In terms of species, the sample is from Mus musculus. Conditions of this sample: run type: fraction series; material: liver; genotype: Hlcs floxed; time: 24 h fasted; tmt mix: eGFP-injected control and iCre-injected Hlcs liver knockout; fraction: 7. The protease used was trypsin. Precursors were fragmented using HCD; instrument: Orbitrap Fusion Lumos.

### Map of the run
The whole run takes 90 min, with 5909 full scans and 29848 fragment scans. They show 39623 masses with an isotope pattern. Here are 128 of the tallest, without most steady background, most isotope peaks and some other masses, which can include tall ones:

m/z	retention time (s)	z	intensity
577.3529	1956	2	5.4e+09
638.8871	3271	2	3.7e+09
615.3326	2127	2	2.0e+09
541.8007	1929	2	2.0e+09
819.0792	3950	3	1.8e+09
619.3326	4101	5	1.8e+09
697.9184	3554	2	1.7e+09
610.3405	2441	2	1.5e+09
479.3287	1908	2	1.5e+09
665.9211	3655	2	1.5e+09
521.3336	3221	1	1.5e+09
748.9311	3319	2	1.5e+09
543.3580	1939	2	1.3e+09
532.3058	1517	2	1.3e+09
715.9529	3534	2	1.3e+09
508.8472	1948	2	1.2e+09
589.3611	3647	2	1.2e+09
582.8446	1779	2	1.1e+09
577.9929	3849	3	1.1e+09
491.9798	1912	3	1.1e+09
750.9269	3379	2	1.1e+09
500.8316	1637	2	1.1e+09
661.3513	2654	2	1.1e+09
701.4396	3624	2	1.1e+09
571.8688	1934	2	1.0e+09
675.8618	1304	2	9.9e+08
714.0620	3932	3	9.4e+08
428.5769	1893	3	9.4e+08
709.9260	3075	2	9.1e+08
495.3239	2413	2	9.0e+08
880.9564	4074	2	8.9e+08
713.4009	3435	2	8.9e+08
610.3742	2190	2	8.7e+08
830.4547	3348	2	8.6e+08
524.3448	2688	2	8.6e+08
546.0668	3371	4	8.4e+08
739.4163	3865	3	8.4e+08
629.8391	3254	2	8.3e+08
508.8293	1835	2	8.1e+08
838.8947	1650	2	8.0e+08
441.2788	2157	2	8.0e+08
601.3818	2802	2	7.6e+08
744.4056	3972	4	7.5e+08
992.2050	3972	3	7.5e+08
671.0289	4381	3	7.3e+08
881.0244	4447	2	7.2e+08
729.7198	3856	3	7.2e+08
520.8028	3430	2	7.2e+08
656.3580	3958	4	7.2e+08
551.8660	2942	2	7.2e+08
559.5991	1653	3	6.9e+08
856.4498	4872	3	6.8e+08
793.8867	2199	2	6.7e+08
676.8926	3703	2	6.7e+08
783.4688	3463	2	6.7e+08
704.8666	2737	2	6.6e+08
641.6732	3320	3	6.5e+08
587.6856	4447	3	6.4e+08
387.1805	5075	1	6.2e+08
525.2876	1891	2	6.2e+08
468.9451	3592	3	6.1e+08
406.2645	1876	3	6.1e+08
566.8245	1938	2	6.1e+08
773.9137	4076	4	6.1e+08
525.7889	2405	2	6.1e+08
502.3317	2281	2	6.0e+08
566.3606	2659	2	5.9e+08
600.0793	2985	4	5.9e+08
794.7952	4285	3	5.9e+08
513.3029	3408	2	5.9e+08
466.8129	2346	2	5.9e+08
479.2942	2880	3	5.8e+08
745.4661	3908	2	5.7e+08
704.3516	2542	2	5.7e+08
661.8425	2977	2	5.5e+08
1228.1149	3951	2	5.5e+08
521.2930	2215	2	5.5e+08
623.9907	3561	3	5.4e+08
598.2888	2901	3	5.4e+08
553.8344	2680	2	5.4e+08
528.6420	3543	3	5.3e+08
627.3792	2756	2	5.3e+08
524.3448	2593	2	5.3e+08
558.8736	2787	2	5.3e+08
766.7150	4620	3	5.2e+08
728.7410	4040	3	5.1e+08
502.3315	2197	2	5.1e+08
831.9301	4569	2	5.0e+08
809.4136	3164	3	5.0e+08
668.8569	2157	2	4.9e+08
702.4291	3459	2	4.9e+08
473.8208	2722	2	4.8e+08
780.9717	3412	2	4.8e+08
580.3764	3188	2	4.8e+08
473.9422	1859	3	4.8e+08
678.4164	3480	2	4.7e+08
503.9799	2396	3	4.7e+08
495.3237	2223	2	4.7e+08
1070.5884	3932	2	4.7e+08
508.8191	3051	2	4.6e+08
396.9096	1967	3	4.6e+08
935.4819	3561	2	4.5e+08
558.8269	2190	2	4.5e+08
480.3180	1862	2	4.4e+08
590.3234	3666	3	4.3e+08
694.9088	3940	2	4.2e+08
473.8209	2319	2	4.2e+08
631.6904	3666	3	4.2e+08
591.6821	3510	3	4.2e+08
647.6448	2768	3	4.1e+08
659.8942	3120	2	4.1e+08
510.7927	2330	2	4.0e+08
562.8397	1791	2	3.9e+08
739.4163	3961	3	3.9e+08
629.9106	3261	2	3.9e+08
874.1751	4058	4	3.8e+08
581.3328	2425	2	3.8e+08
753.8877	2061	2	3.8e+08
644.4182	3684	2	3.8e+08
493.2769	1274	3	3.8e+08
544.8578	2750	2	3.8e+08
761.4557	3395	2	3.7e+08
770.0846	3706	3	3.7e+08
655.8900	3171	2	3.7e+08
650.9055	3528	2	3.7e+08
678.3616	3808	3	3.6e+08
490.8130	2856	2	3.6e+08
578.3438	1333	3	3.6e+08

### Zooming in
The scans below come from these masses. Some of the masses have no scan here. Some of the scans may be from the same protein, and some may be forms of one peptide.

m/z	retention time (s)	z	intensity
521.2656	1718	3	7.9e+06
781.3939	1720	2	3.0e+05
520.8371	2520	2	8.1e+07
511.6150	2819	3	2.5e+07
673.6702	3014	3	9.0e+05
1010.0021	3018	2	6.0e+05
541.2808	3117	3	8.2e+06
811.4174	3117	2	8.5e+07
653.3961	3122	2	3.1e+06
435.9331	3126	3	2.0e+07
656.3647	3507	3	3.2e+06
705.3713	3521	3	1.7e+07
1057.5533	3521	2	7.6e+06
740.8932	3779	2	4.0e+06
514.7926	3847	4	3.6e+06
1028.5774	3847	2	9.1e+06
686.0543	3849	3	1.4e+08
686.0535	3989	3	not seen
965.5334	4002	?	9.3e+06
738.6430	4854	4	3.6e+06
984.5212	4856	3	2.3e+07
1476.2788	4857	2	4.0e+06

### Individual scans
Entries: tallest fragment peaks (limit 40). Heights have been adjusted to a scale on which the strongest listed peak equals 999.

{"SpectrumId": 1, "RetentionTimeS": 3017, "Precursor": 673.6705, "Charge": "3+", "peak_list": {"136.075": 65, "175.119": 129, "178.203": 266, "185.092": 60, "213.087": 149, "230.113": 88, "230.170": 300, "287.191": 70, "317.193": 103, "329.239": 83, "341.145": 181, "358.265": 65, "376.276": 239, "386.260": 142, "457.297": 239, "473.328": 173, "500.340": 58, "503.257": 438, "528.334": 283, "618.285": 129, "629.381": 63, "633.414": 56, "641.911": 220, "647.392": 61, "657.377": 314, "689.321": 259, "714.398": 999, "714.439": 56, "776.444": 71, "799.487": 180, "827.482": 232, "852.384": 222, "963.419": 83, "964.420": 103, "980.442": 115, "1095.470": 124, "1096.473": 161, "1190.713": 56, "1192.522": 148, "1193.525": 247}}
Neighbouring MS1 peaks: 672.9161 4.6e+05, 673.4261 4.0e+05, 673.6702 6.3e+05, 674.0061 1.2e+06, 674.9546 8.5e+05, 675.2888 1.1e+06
Putative peptide: (tmt)-GVAAEGLPDQYADGEAAR (confident)
Protein: Glycine N-methyltransferase (Gnmt, Q9QXF8)
Matched peaks: 136.075: immonium Y, 175.119: y1, 185.092: internal PD-CO, 213.087: internal PD, 230.170: intact tag, 287.191: b1, 317.193: y3, 341.145: internal PDQ, 358.265: a2, 386.260: b2, 457.297: b3, 500.340: a4, 503.257: y5, 528.334: b4, 618.285: y6, 629.381: a5, 657.377: b5, 689.321: y7, 714.398: b6, 799.487: a7, 827.482: b7, 852.384: y8, 963.419: y9-NH3, 980.442: y9, 1095.470: y10, 1096.473: y10 iso1, 1192.522: y11

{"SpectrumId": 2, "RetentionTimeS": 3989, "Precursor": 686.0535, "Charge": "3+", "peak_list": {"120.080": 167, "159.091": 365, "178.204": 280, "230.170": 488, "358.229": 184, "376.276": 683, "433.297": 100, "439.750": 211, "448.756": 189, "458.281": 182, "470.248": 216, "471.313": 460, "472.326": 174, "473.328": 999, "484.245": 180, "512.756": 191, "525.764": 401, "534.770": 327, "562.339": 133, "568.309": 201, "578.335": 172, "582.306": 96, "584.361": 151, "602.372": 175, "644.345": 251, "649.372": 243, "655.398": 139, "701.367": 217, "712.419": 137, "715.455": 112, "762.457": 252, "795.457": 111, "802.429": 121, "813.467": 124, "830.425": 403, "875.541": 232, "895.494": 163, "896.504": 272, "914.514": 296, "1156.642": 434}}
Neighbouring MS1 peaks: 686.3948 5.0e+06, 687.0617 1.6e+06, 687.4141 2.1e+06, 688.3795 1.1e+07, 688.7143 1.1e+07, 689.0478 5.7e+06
Putative peptide: (tmt)-IN(deam)GEWHTIILASDK(tmt) (confident)
Protein: Major urinary protein 1 (Mup1, P11588) (or a close relative)
Matched peaks: 159.091: immonium W, 230.170: intact tag, 376.276: y1, 458.281: b2, 484.245: b6++, 525.764: b7-H2O++, 534.770: b7++, 578.335: y3, 582.306: b8-H2O++, 644.345: b4, 649.372: y4, 762.457: y5, 802.429: a5, 830.425: b5, 875.541: y6

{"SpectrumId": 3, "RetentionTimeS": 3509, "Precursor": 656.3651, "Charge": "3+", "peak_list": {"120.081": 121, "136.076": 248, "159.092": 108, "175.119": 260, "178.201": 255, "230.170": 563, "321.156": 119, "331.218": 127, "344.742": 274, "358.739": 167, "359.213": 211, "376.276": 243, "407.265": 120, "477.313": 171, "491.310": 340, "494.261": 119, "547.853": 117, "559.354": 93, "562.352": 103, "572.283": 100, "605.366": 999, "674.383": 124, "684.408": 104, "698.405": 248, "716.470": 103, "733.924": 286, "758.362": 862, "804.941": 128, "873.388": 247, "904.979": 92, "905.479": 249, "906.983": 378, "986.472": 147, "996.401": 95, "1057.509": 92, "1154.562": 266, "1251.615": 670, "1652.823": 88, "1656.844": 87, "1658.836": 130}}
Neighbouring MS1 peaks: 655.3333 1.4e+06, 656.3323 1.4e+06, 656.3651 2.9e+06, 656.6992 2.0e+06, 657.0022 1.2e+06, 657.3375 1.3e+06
Putative peptide: (tmt)-EK(tmt)PPAIDWAYYR (confident)
Protein: ATP synthase peripheral stalk subunit d, mitochondrial (Atp5pd, Q9DCX2)
Matched peaks: 136.076: immonium Y, 159.092: immonium W, 175.119: y1, 230.170: intact tag, 321.156: y2-NH3, 331.218: a1, 358.739: b2++, 359.213: b1, 407.265: b3++, 491.310: b5++, 494.261: internal PPAID, 547.853: b6++, 572.283: y4, 605.366: b7++, 698.405: b8++, 716.470: b2, 733.924: b9++, 758.362: y5, 804.941: y11++, 873.388: y6, 986.472: y7, 1057.509: y8, 1154.562: y9, 1251.615: y10

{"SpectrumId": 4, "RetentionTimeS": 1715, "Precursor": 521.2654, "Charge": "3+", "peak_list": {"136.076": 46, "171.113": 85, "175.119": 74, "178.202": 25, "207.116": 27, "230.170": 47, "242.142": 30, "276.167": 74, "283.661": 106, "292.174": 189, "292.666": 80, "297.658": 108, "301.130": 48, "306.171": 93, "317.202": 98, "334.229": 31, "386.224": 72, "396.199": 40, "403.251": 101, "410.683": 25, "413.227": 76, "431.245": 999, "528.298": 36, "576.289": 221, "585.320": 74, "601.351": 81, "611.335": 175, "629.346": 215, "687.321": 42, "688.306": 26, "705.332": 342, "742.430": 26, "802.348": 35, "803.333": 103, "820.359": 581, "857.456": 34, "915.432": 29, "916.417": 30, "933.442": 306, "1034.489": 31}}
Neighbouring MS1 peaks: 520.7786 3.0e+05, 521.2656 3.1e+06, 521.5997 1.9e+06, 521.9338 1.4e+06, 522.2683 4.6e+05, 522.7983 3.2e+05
Putative peptide: (tmt)-SNPTLN(deam)EYHTR (confident)
Protein: Apolipoprotein A-I (Apoa1, Q00623)
Matched peaks: 136.076: immonium Y, 175.119: y1, 207.116: y3++, 230.170: intact tag, 276.167: y2, 301.130: internal YH, 317.202: b1, 396.199: y3-NH3, 403.251: a2, 410.683: y6++, 413.227: y3, 431.245: b2, 528.298: b3, 576.289: y4, 601.351: a4, 611.335: b4-H2O, 629.346: b4, 687.321: y5-H2O, 688.306: y5-NH3, 705.332: y5, 742.430: b5, 802.348: y6-H2O, 803.333: y6-NH3, 820.359: y6, 857.456: b6, 915.432: y7-H2O, 916.417: y7-NH3, 933.442: y7, 1034.489: y8

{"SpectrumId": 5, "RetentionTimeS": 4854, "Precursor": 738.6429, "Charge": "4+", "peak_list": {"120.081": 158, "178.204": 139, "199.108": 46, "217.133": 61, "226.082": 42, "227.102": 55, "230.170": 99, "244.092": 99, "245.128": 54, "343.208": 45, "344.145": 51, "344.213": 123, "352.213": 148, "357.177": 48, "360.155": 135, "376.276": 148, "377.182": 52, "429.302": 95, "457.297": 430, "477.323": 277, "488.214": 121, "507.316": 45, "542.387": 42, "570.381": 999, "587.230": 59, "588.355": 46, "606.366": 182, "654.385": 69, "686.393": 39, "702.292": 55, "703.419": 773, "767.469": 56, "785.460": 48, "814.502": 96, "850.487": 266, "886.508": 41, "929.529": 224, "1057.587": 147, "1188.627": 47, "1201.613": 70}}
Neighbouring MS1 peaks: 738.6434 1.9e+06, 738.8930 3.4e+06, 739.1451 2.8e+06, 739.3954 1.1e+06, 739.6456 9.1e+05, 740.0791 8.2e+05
Putative peptide: (tmt)-NIIPFDQMTIDDLNEIFPETK(tmt) (confident)
Protein: ATP synthase peripheral stalk subunit d, mitochondrial (Atp5pd, Q9DCX2)
Matched peaks: 120.081: immonium F, 199.108: internal PE-CO, 217.133: internal PF-CO, 227.102: internal PE, 230.170: intact tag, 244.092: internal DQ, 245.128: internal PF, 343.208: y4-H2O++, 344.145: internal IDD, 344.213: b1, 352.213: y4++, 357.177: internal LNE, 360.155: internal PFD, 376.276: y1, 429.302: a2, 457.297: b2, 477.323: y2, 488.214: internal PFDQ, 542.387: a3, 570.381: b3, 588.355: y3-H2O, 606.366: y3, 686.393: y4-NH3, 703.419: y4, 814.502: b5, 850.487: y5, 929.529: b6, 1057.587: b7, 1188.627: b8

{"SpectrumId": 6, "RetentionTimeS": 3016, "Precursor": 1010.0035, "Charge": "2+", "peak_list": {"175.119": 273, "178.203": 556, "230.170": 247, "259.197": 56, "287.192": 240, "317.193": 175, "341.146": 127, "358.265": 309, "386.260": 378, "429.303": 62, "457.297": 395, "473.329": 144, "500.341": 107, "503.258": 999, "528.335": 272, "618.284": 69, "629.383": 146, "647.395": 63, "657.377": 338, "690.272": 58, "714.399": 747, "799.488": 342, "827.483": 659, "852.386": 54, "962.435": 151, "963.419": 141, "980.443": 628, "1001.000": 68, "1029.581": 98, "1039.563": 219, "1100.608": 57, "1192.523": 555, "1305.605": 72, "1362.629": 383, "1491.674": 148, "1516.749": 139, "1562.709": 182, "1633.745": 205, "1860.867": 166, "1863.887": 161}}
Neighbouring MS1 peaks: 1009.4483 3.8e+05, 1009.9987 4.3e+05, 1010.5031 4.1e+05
The same neutral mass as scan 1, at another charge and at about the same time. Shared peaks include scan 1's b7, y1, y3, y5, y6, y8, y9 and y11.
Putative peptide: (tmt)-GVAAEGLPDQYADGEAAR (confident)
Protein: Glycine N-methyltransferase (Gnmt, Q9QXF8)
Matched peaks: 175.119: y1, 230.170: intact tag, 259.197: a1, 287.192: b1, 317.193: y3, 341.146: internal PDQ, 358.265: a2, 386.260: b2, 429.303: a3, 457.297: b3, 500.341: a4, 503.258: y5, 528.335: b4, 618.284: y6, 629.383: a5, 657.377: b5, 690.272: internal PDQYAD, 714.399: b6, 799.488: a7, 827.483: b7, 852.386: y8, 962.435: y9-H2O, 963.419: y9-NH3, 980.443: y9, 1001.000: parent-H2O++, 1039.563: b9, 1192.523: y11, 1305.605: y12, 1362.629: y13, 1491.674: y14, 1516.749: b13, 1562.709: y15, 1633.745: y16

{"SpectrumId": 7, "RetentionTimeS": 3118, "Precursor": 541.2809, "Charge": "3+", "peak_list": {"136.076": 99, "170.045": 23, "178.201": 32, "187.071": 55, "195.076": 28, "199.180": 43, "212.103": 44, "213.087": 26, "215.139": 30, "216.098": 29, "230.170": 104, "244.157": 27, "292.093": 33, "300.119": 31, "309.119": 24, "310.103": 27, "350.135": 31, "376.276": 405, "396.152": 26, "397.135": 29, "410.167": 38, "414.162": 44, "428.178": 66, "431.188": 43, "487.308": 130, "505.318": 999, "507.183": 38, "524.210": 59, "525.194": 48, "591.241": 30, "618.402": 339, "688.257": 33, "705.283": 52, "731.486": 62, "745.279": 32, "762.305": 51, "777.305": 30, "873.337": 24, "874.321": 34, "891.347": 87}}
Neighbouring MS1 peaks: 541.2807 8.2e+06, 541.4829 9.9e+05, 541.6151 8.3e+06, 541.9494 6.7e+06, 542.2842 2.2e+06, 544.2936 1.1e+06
Putative peptide: NPDSQYGELIEK(tmt) (confident)
Protein: UMP-CMP kinase (Cmpk1, Q9DBP5)
Matched peaks: 136.076: immonium Y, 187.071: internal GE, 195.076: b2-NH3, 212.103: b2, 213.087: internal PD, 216.098: internal SQ, 230.170: intact tag, 244.157: y2-H2O++, 300.119: internal PDS, 309.119: b3-H2O, 310.103: b3-NH3, 350.135: internal YGE, 376.276: y1, 396.152: b4-H2O, 397.135: b4-NH3, 414.162: b4, 428.178: internal PDSQ, 487.308: y2-H2O, 505.318: y2, 524.210: b5-H2O, 525.194: b5-NH3, 591.241: internal PDSQY, 618.402: y3, 688.257: b6-NH3, 705.283: b6, 731.486: y4, 745.279: b7-NH3, 762.305: b7, 873.337: b8-H2O, 874.321: b8-NH3, 891.347: b8

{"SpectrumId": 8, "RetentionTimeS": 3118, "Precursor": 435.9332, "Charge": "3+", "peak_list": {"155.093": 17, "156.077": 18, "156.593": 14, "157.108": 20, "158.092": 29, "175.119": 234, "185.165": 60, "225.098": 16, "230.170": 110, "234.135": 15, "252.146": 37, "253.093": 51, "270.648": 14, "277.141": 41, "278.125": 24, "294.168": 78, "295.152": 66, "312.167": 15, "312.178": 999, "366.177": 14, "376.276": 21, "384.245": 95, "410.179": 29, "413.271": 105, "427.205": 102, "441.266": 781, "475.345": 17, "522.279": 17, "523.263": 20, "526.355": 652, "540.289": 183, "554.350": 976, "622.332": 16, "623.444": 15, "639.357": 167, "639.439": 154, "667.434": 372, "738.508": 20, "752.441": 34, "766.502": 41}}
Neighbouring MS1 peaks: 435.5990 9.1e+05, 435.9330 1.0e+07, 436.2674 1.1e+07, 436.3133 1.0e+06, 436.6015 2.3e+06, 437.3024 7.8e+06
Putative peptide: (tmt)-PGGLLVIDHR (confident)
Protein: Glycine N-methyltransferase (Gnmt, Q9QXF8)
Matched peaks: 156.593: y2++, 157.108: y1-H2O, 158.092: y1-NH3, 175.119: y1, 225.098: internal DH-CO, 230.170: intact tag, 253.093: internal DH, 270.648: y4++, 294.168: y2-H2O, 295.152: y2-NH3, 312.178: y2, 366.177: internal IDH, 384.245: b2, 410.179: y3-NH3, 413.271: a3, 427.205: y3, 441.266: b3, 522.279: y4-H2O, 523.263: y4-NH3, 526.355: a4, 540.289: y4, 554.350: b4, 622.332: y5-NH3, 639.357: y5, 639.439: a5, 667.434: b5, 738.508: a6, 752.441: y6, 766.502: b6

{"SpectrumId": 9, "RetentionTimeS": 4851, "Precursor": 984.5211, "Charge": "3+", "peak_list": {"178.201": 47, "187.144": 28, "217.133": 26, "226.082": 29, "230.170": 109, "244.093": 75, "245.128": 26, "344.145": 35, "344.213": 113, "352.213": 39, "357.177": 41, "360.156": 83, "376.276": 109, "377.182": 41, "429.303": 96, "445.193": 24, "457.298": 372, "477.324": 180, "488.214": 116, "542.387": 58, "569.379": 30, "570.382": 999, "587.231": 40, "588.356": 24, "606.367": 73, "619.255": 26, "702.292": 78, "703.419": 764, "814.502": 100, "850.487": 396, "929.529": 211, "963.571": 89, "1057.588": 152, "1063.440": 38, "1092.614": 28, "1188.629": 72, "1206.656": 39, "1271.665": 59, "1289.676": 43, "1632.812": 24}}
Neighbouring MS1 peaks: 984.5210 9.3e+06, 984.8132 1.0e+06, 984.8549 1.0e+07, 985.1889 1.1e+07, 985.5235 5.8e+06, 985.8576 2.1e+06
Same neutral mass as scan 5, in a different charge state and at about the same time. Recurring here: scan 5's b7, b8, y1, y2, y3, y4, y4++ and y5.
Putative peptide: (tmt)-NIIPFDQMTIDDLNEIFPETK(tmt) (confident)
Protein: ATP synthase peripheral stalk subunit d, mitochondrial (Atp5pd, Q9DCX2)
Matched peaks: 217.133: internal PF-CO, 230.170: intact tag, 244.093: internal DQ, 245.128: internal PF, 344.145: internal IDD, 344.213: b1, 352.213: y4++, 357.177: internal LNE, 360.156: internal PFD, 376.276: y1, 429.303: a2, 445.193: internal TIDD, 457.298: b2, 477.324: y2, 488.214: internal PFDQ, 542.387: a3, 570.382: b3, 588.356: y3-H2O, 606.367: y3, 619.255: internal PFDQM, 703.419: y4, 814.502: b5, 850.487: y5, 929.529: b6, 963.571: y6, 1057.588: b7, 1092.614: y7, 1188.629: b8, 1206.656: y8, 1271.665: b9-H2O, 1289.676: b9, 1632.812: b12

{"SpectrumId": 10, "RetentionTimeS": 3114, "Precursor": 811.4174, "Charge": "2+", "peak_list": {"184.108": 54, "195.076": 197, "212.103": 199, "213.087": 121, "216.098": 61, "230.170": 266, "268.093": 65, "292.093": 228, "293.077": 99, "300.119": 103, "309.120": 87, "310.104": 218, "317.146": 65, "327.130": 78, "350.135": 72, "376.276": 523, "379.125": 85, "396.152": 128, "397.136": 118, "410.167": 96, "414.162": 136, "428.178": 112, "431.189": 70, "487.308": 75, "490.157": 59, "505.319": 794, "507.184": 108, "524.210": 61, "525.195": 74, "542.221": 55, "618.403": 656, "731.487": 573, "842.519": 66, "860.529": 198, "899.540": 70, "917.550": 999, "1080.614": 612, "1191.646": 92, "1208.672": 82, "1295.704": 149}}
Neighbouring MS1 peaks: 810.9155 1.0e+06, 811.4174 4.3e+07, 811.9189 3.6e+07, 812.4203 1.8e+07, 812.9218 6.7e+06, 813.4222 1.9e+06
Same neutral mass as scan 7, at another charge and at about the same time. Recurring here: scan 7's b2, b4, y1, y2, y3 and y4.
Putative peptide: NPDSQYGELIEK(tmt) (confident)
Protein: UMP-CMP kinase (Cmpk1, Q9DBP5)
Matched peaks: 184.108: a2, 195.076: b2-NH3, 212.103: b2, 213.087: internal PD, 216.098: internal SQ, 230.170: intact tag, 300.119: internal PDS, 309.120: b3-H2O, 310.104: b3-NH3, 327.130: b3, 350.135: internal YGE, 376.276: y1, 396.152: b4-H2O, 397.136: b4-NH3, 414.162: b4, 428.178: internal PDSQ, 487.308: y2-H2O, 505.319: y2, 524.210: b5-H2O, 525.195: b5-NH3, 542.221: b5, 618.403: y3, 731.487: y4, 842.519: y5-H2O, 860.529: y5, 899.540: y6-H2O, 917.550: y6, 1080.614: y7, 1191.646: y8-NH3, 1208.672: y8, 1295.704: y9

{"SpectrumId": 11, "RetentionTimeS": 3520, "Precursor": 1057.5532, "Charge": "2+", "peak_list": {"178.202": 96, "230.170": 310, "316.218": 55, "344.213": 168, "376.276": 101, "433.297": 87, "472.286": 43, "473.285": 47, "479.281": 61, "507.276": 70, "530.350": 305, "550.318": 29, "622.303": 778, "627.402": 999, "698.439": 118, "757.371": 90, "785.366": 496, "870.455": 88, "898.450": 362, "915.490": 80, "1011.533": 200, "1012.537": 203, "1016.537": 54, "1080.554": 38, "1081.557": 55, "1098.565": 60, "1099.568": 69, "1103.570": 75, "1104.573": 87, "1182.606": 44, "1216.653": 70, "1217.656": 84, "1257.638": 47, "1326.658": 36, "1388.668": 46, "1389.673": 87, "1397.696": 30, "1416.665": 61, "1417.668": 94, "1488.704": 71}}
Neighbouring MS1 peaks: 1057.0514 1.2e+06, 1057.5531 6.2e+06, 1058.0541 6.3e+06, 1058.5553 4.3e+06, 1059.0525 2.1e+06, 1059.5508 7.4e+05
Putative peptide: (tmt)-NYDYILSTGC(cam)APPGK(tmt) (confident)
Protein: Glycine N-methyltransferase (Gnmt, Q9QXF8)
Matched peaks: 230.170: intact tag, 316.218: a1, 344.213: b1, 376.276: y1, 433.297: y2, 479.281: a2, 507.276: b2, 530.350: y3, 622.303: b3, 627.402: y4, 698.439: y5, 757.371: a4, 785.366: b4, 870.455: a5, 898.450: b5, 915.490: y7, 1011.533: b6, 1012.537: b6 iso1, 1016.537: y8, 1080.554: b7-H2O, 1098.565: b7, 1099.568: b7 iso1, 1103.570: y9, 1104.573: y9 iso1, 1216.653: y10, 1217.656: y10 iso1, 1388.668: a10, 1416.665: b10, 1417.668: b10 iso1

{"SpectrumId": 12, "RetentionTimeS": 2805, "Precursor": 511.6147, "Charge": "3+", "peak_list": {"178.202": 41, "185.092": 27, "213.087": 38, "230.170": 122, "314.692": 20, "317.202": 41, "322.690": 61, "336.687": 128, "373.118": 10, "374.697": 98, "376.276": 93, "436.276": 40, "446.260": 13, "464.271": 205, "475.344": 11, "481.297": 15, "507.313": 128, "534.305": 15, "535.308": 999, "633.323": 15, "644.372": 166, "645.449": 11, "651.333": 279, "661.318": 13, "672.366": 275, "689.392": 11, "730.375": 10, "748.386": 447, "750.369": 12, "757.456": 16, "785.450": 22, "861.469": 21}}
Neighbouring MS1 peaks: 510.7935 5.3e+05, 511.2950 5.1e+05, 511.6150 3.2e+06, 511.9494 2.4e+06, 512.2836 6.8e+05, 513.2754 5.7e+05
Putative peptide: (tmt)-SFAHLPDC(cam)K(tmt) (confident)
Protein: Glycine N-methyltransferase (Gnmt, Q9QXF8)
Matched peaks: 185.092: internal PD-CO, 213.087: internal PD, 230.170: intact tag, 317.202: b1, 336.687: b4++, 373.118: internal PDC(cam), 374.697: y4++, 376.276: y1, 436.276: a2, 446.260: b2-H2O, 464.271: b2, 507.313: a3, 535.308: b3, 633.323: y3-H2O, 644.372: a4, 651.333: y3, 672.366: b4, 730.375: y4-H2O, 748.386: y4, 757.456: a5, 785.450: b5, 861.469: y5

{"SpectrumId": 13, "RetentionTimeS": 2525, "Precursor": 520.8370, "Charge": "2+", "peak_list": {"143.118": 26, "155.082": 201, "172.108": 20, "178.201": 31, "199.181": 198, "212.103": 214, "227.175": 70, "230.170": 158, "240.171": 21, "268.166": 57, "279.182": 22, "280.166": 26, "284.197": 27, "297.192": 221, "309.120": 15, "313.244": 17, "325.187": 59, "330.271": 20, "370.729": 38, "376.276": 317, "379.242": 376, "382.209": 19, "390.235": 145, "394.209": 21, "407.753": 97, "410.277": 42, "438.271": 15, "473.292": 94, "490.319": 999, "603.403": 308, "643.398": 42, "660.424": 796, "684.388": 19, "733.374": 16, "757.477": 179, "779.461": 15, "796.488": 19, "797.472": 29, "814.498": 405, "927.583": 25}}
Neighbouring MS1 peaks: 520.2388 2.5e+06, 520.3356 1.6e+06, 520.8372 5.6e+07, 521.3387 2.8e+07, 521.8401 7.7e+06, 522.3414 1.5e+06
Putative peptide: unknown

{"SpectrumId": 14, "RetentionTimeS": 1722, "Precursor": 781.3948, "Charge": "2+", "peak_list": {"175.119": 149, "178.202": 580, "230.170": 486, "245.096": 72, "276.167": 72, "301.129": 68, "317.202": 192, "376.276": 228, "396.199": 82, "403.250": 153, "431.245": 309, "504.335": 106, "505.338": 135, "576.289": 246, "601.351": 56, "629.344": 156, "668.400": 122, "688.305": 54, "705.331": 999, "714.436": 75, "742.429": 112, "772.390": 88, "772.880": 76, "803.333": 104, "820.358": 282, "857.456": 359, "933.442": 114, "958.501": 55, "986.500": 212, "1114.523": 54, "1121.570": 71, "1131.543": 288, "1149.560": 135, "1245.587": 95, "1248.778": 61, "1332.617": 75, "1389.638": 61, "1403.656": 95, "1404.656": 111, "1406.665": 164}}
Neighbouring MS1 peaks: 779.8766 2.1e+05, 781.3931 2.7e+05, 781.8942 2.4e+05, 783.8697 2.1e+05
The same neutral mass as scan 4, at another charge and at about the same time. Recurring here: scan 4's b5, b6, y1, y2, y4, y5, y6 and y7.
Putative peptide: (tmt)-SNPTLN(deam)EYHTR (confident)
Protein: Apolipoprotein A-I (Apoa1, Q00623)
Matched peaks: 175.119: y1, 230.170: intact tag, 276.167: y2, 301.129: internal YH, 317.202: b1, 396.199: y3-NH3, 403.250: a2, 431.245: b2, 576.289: y4, 601.351: a4, 629.344: b4, 688.305: y5-NH3, 705.331: y5, 714.436: a5, 742.429: b5, 772.390: parent-H2O++, 772.880: parent-NH3++, 803.333: y6-NH3, 820.358: y6, 857.456: b6, 933.442: y7, 958.501: a7, 986.500: b7, 1114.523: y9-NH3, 1121.570: a8, 1131.543: y9, 1149.560: b8, 1245.587: y10

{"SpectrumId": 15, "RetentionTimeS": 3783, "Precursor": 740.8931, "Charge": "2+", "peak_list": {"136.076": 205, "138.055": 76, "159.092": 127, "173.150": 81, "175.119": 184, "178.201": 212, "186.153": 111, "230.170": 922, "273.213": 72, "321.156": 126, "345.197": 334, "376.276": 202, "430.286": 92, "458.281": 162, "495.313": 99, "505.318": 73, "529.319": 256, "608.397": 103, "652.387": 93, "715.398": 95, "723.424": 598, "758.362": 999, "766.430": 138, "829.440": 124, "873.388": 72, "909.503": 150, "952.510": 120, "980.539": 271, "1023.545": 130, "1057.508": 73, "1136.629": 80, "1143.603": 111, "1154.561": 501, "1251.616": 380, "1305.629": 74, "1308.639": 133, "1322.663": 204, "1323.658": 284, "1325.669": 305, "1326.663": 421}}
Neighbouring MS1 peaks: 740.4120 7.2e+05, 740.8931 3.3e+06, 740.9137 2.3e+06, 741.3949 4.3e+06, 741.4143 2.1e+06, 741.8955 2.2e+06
Compared with scan 3, this peptide measures about 486.30 Da lighter. Recurring here: that scan's y1, y5, y6, y8 and y9.
Putative peptide: (tmt)-PPAIDWAYYR (confident)
Protein: ATP synthase peripheral stalk subunit d, mitochondrial (Atp5pd, Q9DCX2)
Matched peaks: 136.076: immonium Y, 159.092: immonium W, 175.119: y1, 230.170: intact tag, 321.156: y2-NH3, 495.313: b3, 608.397: b4, 723.424: b5, 758.362: y5, 873.388: y6, 909.503: b6, 980.539: b7, 1057.508: y8, 1143.603: b8, 1154.561: y9

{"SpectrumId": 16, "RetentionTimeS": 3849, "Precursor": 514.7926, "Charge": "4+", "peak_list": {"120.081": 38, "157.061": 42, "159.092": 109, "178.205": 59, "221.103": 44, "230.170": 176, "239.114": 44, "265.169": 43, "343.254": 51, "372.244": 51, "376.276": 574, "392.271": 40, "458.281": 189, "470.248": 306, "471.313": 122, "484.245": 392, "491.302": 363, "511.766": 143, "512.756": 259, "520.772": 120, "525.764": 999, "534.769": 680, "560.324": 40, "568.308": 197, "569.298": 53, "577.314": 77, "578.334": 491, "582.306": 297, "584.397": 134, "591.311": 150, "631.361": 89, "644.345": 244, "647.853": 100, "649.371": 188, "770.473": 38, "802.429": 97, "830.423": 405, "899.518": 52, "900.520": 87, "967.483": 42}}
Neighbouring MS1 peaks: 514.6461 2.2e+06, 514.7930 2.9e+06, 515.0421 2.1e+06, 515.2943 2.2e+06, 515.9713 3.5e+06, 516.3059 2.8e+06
The same neutral mass as scan 2, in a different charge state, but 2 min earlier. Shared peaks include scan 2's b2, b4, b5, b6++, b7++, y1, y3 and y4.
Putative peptide: (tmt)-IN(deam)GEWHTIILASDK(tmt) (confident)
Protein: Major urinary protein 1 (Mup1, P11588) (or a close relative)
Matched peaks: 159.092: immonium W, 221.103: internal HT-H2O, 230.170: intact tag, 239.114: internal HT, 343.254: b1, 376.276: y1, 458.281: b2, 484.245: b6++, 491.302: y2, 525.764: b7-H2O++, 534.769: b7++, 560.324: y3-H2O, 578.334: y3, 582.306: b8-H2O++, 591.311: b8++, 631.361: y4-H2O, 644.345: b4, 647.853: b9++, 649.371: y4, 802.429: a5, 830.423: b5, 967.483: b6

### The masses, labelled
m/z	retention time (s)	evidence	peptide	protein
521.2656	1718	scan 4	(tmt)-SNPTLN(deam)EYHTR	Apoa1
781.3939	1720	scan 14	(tmt)-SNPTLN(deam)EYHTR	Apoa1
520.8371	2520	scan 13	unknown	-
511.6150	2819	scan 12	(tmt)-SFAHLPDC(cam)K(tmt)	Gnmt
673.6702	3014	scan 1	(tmt)-GVAAEGLPDQYADGEAAR	Gnmt
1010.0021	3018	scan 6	(tmt)-GVAAEGLPDQYADGEAAR	Gnmt
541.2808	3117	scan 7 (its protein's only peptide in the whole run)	NPDSQYGELIEK(tmt)	Cmpk1 (rests on one peptide)
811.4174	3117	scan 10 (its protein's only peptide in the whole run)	NPDSQYGELIEK(tmt)	Cmpk1 (rests on one peptide)
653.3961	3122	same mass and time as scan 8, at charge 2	(tmt)-PGGLLVIDHR	Gnmt
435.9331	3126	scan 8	(tmt)-PGGLLVIDHR	Gnmt
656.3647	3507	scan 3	(tmt)-EK(tmt)PPAIDWAYYR	Atp5pd
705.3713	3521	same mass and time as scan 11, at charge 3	(tmt)-NYDYILSTGC(cam)APPGK(tmt)	Gnmt
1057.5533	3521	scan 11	(tmt)-NYDYILSTGC(cam)APPGK(tmt)	Gnmt
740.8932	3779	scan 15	(tmt)-PPAIDWAYYR	Atp5pd
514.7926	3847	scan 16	(tmt)-IN(deam)GEWHTIILASDK(tmt)	Mup1 (or a close relative)
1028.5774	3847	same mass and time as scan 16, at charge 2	(tmt)-IN(deam)GEWHTIILASDK(tmt)	Mup1 (or a close relative)
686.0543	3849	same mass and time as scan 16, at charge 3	(tmt)-IN(deam)GEWHTIILASDK(tmt)	Mup1 (or a close relative)
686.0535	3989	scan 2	(tmt)-IN(deam)GEWHTIILASDK(tmt)	Mup1 (or a close relative)
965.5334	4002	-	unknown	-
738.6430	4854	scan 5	(tmt)-NIIPFDQMTIDDLNEIFPETK(tmt)	Atp5pd
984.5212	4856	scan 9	(tmt)-NIIPFDQMTIDDLNEIFPETK(tmt)	Atp5pd
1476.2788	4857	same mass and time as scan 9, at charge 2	(tmt)-NIIPFDQMTIDDLNEIFPETK(tmt)	Atp5pd

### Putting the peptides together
- Scans 1, 6, 8, 11 and 12: 4 peptides of Glycine N-methyltransferase (Gnmt, Q9QXF8). These scans cover residues 12-29, 140-148 and 167-191 of its 293 residues.
- Scans 3, 5, 9 and 15: 3 peptides of ATP synthase peripheral stalk subunit d, mitochondrial (Atp5pd, Q9DCX2). These scans cover residues 47-58 and 124-144 of its 161 residues.